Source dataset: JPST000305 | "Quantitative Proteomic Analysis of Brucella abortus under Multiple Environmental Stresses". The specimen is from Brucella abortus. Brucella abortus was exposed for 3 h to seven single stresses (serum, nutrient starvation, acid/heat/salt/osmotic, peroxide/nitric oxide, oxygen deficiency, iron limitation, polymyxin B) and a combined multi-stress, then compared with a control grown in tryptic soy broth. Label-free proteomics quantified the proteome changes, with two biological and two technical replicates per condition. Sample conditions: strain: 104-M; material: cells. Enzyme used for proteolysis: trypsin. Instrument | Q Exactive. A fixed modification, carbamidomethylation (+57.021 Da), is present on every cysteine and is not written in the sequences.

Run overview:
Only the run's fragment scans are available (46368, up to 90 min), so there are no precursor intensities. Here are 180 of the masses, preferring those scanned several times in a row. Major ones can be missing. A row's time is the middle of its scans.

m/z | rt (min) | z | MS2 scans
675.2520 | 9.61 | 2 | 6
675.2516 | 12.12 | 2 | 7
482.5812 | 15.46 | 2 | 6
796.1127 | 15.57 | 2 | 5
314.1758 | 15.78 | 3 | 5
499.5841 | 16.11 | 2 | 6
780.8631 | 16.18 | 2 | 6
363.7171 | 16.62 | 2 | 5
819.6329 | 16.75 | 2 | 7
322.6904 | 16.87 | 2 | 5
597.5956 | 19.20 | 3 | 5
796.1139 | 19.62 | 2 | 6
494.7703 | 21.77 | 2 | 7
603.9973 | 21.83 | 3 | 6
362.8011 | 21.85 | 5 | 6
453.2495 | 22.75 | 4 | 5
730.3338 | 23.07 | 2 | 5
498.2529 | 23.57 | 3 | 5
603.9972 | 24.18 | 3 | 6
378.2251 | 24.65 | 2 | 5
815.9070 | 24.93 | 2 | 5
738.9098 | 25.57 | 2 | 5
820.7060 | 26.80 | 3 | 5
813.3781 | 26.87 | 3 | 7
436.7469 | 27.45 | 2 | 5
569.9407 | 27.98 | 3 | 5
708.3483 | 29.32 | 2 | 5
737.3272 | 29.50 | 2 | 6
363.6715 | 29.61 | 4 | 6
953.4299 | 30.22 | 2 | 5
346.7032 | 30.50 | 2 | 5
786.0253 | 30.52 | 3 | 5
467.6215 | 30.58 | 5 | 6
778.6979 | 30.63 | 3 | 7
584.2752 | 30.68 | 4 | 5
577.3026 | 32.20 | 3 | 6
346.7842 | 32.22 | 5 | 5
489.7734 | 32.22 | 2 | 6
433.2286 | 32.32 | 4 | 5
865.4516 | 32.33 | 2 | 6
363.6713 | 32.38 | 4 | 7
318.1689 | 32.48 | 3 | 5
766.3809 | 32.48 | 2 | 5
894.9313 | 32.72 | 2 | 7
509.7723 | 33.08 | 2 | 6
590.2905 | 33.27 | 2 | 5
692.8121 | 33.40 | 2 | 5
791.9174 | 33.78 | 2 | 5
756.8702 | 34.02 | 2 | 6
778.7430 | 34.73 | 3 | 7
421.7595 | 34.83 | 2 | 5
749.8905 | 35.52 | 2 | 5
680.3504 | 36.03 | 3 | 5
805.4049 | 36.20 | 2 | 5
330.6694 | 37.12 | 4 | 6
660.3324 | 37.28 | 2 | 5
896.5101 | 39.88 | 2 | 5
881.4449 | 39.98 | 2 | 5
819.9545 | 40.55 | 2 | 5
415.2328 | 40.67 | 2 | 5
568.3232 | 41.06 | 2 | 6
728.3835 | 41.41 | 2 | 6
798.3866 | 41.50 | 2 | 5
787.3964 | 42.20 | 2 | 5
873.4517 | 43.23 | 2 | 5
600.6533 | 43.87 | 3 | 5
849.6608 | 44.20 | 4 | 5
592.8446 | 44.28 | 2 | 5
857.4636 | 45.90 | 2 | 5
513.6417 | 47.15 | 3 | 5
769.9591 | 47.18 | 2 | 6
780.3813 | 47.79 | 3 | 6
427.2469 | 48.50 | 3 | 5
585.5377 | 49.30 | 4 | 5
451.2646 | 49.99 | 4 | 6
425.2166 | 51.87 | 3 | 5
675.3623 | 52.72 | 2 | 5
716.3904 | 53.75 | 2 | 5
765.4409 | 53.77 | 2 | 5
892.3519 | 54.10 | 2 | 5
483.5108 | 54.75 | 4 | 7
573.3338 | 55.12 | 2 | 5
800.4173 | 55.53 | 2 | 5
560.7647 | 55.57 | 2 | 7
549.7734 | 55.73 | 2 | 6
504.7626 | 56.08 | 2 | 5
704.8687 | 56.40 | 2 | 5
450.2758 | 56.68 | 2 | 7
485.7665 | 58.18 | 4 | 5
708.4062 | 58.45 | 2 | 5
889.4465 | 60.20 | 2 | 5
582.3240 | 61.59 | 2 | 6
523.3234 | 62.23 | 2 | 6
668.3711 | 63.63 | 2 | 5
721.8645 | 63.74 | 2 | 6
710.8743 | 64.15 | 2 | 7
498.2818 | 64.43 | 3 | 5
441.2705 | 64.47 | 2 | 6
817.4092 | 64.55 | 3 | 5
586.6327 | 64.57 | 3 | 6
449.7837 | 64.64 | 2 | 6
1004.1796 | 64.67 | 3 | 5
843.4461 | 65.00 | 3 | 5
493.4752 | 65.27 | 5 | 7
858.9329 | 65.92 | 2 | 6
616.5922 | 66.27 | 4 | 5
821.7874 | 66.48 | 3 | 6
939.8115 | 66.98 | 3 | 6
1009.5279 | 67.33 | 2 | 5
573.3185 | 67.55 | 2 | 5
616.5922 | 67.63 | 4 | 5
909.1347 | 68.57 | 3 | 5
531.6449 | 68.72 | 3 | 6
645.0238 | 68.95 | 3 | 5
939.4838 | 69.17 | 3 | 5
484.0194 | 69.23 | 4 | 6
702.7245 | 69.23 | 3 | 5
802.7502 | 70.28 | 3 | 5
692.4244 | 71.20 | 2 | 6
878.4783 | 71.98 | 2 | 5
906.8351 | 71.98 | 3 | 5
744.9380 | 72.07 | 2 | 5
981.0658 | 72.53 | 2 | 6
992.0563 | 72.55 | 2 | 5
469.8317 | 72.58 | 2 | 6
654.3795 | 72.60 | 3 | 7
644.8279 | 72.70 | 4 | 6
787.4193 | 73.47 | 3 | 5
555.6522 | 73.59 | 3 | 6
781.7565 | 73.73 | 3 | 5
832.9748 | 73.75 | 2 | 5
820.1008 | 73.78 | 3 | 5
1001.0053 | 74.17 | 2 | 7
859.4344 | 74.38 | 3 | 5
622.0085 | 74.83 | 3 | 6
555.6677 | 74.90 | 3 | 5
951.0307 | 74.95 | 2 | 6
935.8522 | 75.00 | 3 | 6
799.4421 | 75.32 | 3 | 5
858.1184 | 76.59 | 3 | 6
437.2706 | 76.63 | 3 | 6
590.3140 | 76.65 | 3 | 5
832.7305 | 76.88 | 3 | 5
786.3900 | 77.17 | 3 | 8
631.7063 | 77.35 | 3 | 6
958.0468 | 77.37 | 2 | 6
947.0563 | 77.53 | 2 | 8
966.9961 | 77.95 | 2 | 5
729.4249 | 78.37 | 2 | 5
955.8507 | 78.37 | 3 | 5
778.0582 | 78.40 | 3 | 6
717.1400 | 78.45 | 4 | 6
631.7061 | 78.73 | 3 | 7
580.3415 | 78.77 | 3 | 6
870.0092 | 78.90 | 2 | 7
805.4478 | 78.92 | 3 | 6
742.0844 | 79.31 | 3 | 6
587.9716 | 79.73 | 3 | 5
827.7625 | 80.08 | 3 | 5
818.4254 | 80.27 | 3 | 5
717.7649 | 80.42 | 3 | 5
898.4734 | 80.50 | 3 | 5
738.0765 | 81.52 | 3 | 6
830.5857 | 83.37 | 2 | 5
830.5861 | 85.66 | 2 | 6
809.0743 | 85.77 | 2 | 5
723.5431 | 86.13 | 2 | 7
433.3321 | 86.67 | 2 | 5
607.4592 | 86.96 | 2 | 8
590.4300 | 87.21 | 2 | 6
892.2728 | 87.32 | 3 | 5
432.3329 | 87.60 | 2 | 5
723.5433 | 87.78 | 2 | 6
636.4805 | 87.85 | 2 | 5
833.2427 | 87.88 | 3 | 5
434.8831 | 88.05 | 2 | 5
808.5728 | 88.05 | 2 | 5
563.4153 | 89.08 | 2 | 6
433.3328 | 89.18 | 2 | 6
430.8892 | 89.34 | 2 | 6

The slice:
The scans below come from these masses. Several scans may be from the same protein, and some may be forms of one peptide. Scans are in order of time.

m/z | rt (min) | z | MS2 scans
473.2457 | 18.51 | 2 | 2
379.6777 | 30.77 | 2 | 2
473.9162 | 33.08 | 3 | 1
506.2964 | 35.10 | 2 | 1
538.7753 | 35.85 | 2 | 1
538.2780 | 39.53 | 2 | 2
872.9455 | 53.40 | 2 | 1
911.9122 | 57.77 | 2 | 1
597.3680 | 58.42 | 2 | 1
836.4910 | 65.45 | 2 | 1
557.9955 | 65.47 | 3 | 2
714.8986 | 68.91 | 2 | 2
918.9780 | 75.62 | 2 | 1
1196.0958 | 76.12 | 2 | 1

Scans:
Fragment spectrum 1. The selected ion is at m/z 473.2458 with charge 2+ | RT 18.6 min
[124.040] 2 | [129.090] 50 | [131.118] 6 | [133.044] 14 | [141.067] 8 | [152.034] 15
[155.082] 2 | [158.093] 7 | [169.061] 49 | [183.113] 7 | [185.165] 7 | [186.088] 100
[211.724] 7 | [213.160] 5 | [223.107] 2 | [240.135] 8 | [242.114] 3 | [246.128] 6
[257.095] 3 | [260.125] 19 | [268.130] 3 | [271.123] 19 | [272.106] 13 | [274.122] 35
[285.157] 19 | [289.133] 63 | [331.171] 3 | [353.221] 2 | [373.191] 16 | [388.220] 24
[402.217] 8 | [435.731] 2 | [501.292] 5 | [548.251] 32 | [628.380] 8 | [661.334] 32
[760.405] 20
Peptide matches: unidentified

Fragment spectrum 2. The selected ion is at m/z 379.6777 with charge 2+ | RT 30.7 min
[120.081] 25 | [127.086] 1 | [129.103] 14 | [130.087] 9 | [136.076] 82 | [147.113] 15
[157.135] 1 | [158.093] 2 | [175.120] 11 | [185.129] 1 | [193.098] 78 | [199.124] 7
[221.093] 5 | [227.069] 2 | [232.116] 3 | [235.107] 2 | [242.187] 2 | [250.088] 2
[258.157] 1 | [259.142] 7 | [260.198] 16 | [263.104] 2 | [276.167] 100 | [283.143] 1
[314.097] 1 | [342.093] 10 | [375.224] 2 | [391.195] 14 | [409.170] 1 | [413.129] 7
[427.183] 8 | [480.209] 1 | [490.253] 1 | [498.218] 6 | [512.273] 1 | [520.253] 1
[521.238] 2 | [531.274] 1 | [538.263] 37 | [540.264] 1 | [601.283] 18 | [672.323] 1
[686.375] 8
Peptide matches: no reliable match

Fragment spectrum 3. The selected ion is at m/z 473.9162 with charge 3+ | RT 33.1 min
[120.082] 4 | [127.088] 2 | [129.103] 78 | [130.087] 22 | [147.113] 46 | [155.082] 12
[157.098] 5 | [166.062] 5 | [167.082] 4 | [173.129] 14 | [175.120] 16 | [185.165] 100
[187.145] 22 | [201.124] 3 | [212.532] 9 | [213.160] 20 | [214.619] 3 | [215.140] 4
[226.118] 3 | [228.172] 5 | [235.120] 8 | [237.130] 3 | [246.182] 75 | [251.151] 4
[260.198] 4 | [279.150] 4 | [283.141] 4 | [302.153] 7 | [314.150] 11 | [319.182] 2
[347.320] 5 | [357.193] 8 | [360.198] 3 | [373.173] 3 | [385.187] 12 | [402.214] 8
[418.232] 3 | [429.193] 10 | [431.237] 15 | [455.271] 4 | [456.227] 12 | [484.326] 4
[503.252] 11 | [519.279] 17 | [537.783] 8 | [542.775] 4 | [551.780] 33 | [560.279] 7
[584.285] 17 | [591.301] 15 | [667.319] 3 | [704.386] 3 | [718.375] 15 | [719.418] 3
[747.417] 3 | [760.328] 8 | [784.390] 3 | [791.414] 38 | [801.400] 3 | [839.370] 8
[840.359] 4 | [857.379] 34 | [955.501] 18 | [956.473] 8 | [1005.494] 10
Peptide matches: not identified
A peptide near this m/z would explain some peaks: TLIHPGQIEAANR [z=3] - y1 175.120, b2 215.140, y3 360.198, y4 431.237, y5 560.279, b7 747.417, y9 955.501

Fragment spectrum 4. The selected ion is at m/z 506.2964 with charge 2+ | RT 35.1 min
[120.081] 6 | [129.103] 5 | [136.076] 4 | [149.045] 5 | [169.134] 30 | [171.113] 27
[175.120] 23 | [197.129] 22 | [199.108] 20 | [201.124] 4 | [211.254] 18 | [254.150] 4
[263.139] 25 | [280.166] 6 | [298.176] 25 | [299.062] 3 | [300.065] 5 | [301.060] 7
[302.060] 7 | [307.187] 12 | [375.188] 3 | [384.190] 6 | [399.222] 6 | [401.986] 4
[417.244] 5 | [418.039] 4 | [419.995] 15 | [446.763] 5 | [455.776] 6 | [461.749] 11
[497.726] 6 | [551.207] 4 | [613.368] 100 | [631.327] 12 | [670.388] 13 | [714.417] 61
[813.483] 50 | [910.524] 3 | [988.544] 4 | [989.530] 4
Peptide matches:
#1 TPVTPVLER	0.99
Peak assignments:
  169.134 internal PV-28
  171.113 a2
  175.120 y1
  197.129 internal PV
  199.108 b2
  201.124 internal VT
  280.166 b3-18
  298.176 b3
  307.187 y5^2
  399.222 b4
  417.244 y3
  446.763 y8-18^2
  455.776 y8^2
  613.368 y5
  714.417 y6
  813.483 y7
  910.524 y8

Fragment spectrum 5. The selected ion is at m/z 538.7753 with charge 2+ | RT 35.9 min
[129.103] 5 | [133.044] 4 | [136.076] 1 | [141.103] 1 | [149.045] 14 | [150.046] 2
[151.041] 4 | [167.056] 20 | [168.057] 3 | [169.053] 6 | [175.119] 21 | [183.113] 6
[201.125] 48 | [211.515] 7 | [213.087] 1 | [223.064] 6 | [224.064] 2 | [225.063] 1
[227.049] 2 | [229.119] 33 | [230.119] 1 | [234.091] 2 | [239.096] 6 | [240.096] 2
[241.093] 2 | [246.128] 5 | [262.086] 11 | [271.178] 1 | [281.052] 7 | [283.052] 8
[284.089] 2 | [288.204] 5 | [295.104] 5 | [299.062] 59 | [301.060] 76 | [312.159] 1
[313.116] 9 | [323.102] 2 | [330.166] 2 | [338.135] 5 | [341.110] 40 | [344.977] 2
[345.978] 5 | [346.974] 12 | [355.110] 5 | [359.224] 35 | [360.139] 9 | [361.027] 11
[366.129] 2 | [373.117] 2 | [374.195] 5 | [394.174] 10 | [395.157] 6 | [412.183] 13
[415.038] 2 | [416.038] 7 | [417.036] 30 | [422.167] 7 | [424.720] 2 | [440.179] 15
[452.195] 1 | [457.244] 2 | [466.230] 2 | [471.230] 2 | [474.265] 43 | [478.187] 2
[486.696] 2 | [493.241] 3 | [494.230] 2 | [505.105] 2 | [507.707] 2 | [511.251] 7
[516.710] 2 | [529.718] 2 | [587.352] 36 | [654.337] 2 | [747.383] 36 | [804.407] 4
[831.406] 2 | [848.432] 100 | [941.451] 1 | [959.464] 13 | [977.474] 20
Peptide matches:
#1 VETCIDAIR	0.99
Peak assignments:
  133.044 Imm-C(cam)
  175.119 y1
  201.125 a2
  229.119 b2
  230.119 b2 M+1
  234.091 internal TC-28
  262.086 internal TC
  271.178 y2-17
  288.204 y2
  312.159 b3-18
  330.166 b3
  374.195 y6^2
  424.720 y7^2
  457.244 y4-17
  474.265 y4
  587.352 y5
  747.383 y6
  831.406 y7-17
  848.432 y7
  959.464 y8-18
  977.474 y8

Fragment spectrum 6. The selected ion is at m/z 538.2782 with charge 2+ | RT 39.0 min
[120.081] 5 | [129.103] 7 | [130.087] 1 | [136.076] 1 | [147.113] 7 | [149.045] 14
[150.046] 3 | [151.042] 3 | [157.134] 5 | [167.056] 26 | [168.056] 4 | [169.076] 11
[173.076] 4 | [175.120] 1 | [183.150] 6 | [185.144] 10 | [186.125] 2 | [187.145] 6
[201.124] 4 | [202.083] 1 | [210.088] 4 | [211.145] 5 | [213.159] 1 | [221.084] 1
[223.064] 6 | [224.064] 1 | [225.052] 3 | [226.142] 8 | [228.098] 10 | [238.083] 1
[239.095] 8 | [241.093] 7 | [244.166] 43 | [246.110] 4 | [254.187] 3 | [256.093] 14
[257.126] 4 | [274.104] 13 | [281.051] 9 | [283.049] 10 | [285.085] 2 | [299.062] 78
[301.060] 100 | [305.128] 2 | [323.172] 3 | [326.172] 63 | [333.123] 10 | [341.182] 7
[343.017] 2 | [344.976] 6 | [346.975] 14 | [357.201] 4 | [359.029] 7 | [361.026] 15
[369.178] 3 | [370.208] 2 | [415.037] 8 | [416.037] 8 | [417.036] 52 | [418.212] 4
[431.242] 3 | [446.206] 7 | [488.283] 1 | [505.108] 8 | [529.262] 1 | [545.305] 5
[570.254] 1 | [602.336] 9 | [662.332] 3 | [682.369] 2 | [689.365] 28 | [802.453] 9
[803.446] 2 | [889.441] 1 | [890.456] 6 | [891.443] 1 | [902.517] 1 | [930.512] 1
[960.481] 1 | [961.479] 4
Peptide matches:
#1 DGTISGGMIPK	0.99
Peak assignments:
  129.103 y1-18
  130.087 y1-17
  147.113 y1
  244.166 y2
  246.110 a3
  256.093 b3-18
  274.104 b3
  369.178 b4-18
  545.305 y5
  570.254 b7-18
  602.336 y6
  689.365 y7
  802.453 y8

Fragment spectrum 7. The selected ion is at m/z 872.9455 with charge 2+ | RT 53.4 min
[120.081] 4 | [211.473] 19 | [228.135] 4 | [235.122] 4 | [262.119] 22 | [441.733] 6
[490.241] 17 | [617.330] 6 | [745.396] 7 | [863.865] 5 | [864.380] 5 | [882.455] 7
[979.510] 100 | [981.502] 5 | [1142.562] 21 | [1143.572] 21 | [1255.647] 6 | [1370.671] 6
Peptide matches:
#1 FNLDLYPHQLSGGQR	0.99
Peak assignments:
  120.081 Imm-F
  228.135 internal NL
  262.119 b2
  441.733 y8^2
  617.330 y6
  745.396 y7
  882.455 y8
  979.510 y9
  1142.562 y10
  1143.572 y10 M+1
  1255.647 y11
  1370.671 y12

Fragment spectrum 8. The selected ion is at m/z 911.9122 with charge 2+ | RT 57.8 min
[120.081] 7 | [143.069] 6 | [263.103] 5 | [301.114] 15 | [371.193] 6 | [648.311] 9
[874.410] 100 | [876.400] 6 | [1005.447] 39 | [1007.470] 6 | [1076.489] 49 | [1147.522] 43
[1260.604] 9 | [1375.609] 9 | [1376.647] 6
Peptide matches:
#1 FDGQDLAAMPEAELCR	0.99
Peak assignments:
  120.081 Imm-F
  263.103 b2
  301.114 internal DGQ
  371.193 internal DLAA
  648.311 y5
  874.410 y7
  1005.447 y8
  1076.489 y9
  1147.522 y10
  1260.604 y11

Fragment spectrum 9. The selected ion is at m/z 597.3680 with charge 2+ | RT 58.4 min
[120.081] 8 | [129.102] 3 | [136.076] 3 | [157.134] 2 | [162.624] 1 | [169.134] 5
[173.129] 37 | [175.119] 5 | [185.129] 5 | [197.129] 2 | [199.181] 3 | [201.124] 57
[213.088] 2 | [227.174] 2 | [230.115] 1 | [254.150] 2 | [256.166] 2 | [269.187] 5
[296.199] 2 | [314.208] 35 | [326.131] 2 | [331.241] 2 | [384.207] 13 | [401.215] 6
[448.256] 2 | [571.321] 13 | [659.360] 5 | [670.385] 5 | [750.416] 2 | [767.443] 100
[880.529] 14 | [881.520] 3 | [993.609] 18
Peptide matches:
#1 TVLLPVGLPER	0.99
Peak assignments:
  169.134 internal PV-28
  173.129 a2
  175.119 y1
  197.129 internal PV
  199.181 internal LL-28
  201.124 b2
  227.174 internal LL
  254.150 internal PVG
  296.199 b3-18
  314.208 b3
  401.215 y3
  571.321 y5
  670.385 y6
  750.416 y7-17
  767.443 y7
  880.529 y8
  993.609 y9

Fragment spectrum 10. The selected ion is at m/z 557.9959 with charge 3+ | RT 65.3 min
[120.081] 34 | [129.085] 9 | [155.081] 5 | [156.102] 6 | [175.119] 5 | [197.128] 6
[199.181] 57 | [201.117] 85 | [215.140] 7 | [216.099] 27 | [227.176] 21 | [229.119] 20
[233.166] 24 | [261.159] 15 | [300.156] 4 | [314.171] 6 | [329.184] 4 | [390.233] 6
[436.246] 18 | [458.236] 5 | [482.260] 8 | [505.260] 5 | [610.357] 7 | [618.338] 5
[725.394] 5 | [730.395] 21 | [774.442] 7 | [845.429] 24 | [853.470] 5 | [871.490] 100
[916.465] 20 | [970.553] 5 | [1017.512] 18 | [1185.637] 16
Peptide matches:
#1 LLFLTNVPGVLDKDK	0.99
Peak assignments:
  120.081 Imm-F
  155.081 internal PG
  197.128 internal VP
  199.181 a2
  215.140 internal LT
  216.099 internal TN
  227.176 b2
  229.119 internal LD
  233.166 internal LF-28
  261.159 internal LF
  329.184 internal LTN
  390.233 y3
  436.246 y8^2
  482.260 internal PGVLD
  505.260 y4
  610.357 internal PGVLDK
  618.338 y5
  774.442 y7
  853.470 y8-18
  871.490 y8
  970.553 y9
  1185.637 y11

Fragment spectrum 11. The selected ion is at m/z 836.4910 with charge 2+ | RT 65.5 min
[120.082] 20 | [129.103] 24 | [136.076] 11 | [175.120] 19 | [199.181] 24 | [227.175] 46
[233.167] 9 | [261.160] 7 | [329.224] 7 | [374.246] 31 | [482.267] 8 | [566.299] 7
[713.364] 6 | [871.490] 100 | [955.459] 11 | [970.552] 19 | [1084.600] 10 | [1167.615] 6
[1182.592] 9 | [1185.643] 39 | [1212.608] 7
Same neutral mass as scan 10, at another charge and at about the same time. Recurring here: that scan's b2, y8, y9 and y11.
Peptide matches:
#1 LLFLTNVPGVLDKDK	0.90
Peak assignments:
  120.082 Imm-F
  129.103 y1-18
  199.181 a2
  227.175 b2
  233.167 internal LF-28
  261.160 internal LF
  374.246 b3
  871.490 y8
  970.552 y9
  1084.600 y10
  1167.615 y11-18
  1185.643 y11

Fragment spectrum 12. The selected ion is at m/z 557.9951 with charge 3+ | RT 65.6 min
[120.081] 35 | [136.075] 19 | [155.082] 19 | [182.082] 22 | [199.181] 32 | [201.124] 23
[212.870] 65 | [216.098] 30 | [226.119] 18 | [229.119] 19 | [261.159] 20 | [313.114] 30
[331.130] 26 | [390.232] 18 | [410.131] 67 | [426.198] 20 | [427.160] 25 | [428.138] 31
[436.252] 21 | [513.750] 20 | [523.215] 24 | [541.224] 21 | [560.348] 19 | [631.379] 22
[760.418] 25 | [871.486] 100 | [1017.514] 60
Same precursor as scan 10 and at about the same time. The peaks in common include scan 10's y3, y8 and y8^2.
Peptide matches:
#1 LLFLTNVPGVLDKDK	0.60
Peak assignments:
  120.081 Imm-F
  199.181 a2
  390.232 y3
  436.252 y8^2
  871.486 y8

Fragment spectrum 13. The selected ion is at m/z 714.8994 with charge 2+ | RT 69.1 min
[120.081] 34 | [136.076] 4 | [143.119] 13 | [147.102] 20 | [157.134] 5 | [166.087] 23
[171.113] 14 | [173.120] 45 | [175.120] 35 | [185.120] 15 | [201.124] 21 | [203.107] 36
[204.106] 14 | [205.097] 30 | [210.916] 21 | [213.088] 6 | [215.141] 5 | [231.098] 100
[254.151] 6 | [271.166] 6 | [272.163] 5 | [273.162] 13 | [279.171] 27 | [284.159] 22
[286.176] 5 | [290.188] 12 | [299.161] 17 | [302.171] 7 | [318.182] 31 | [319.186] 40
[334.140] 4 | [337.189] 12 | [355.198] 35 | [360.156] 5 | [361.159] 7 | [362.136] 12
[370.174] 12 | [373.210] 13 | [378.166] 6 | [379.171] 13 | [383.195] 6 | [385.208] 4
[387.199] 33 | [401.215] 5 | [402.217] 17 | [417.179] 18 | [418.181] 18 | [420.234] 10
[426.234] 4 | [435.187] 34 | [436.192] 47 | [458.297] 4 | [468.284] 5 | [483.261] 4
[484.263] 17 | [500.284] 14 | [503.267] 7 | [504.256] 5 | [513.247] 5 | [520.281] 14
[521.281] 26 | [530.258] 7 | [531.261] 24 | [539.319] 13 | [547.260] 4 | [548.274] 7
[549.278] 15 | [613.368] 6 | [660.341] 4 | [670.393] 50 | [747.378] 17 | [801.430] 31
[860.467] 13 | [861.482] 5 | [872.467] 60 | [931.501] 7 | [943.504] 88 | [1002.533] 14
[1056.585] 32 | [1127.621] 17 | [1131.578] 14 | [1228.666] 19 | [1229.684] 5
Peptide matches:
#1 SITALAAMGLLPDR	0.99
Peak assignments:
  175.120 y1
  201.124 b2
  284.159 b3-18
  286.176 internal ITA
  302.171 b3
  355.198 b4-18
  370.174 y3-17
  373.210 b4
  387.199 y3
  401.215 y7^2
  468.284 b5-18
  483.261 y4-17
  500.284 y4
  520.281 y10-17^2
  539.319 b6-18
  613.368 y5
  670.393 y6
  801.430 y7
  872.467 y8
  943.504 y9
  1056.585 y10
  1127.621 y11
  1228.666 y12
Looks chimeric with: LAIEAAISLGWER [z=2] - y4 547.260, y6 747.378, y7 860.467, y8 931.501, y9 1002.533, y10 1131.578

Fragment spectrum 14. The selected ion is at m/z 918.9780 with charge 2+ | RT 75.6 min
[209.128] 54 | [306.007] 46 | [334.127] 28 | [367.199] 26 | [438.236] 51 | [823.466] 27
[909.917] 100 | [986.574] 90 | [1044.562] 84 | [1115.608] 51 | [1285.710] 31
Peptide matches:
#1 MAMIFQEPMTALNLVK	0.60
Peak assignments:
  334.127 b3
  986.574 y9
  1115.608 y10

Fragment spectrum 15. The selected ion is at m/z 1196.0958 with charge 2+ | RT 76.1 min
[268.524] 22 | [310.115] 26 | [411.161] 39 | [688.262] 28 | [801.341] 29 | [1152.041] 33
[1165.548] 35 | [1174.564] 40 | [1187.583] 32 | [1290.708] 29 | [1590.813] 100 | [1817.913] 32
Peptide matches:
#1 DGHTYNINADTFAGAIAGALAATR	0.60
Peak assignments:
  310.115 b3
  411.161 b4
  688.262 b6
  801.341 b7
  1187.583 parent-17^2
  1290.708 y14
  1590.813 y17
  1817.913 y19

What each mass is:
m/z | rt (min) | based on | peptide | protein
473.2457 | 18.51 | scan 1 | unknown | -
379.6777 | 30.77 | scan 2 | unknown | -
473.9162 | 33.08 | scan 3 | unknown | -
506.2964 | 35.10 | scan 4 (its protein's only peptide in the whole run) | TPVTPVLER | histidine kinase (Q57ED5) (rests on one peptide)
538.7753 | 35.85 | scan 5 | VETCIDAIR | argB
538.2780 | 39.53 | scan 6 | DGTISGGMIPK | argB
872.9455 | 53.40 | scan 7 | FNLDLYPHQLSGGQR | Peptide ABC transporter, ATP-binding protein (Q576V3)
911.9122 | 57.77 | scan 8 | FDGQDLAAMPEAELCR | Peptide ABC transporter, ATP-binding protein (Q576V3)
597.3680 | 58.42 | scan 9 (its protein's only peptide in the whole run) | TVLLPVGLPER | wbkB (rests on one peptide)
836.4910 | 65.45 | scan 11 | LLFLTNVPGVLDKDK | argB
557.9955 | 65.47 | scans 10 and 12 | LLFLTNVPGVLDKDK | argB
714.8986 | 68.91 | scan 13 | SITALAAMGLLPDR | Peptide ABC transporter, ATP-binding protein (Q576V3)
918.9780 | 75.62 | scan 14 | MAMIFQEPMTALNLVK (uncertain) | Peptide ABC transporter, ATP-binding protein (Q576V3), if the peptide is right
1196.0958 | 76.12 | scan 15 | DGHTYNINADTFAGAIAGALAATR (uncertain) | argB, if the peptide is right

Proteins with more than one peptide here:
- Scans 5, 6, 10 and 11: 3 peptides of Acetylglutamate kinase (argB, Q576T8). These scans cover residues 213-227 and 244-263 of its 296 residues. Scans 12 and 15 may belong here too.
- Scans 7, 8 and 13: 3 peptides of Peptide ABC transporter, ATP-binding protein (BruAb2_0949, Q576V3). These scans cover residues 49-62, 71-86 and 146-160 of its 341 residues. Scan 14 may belong here too.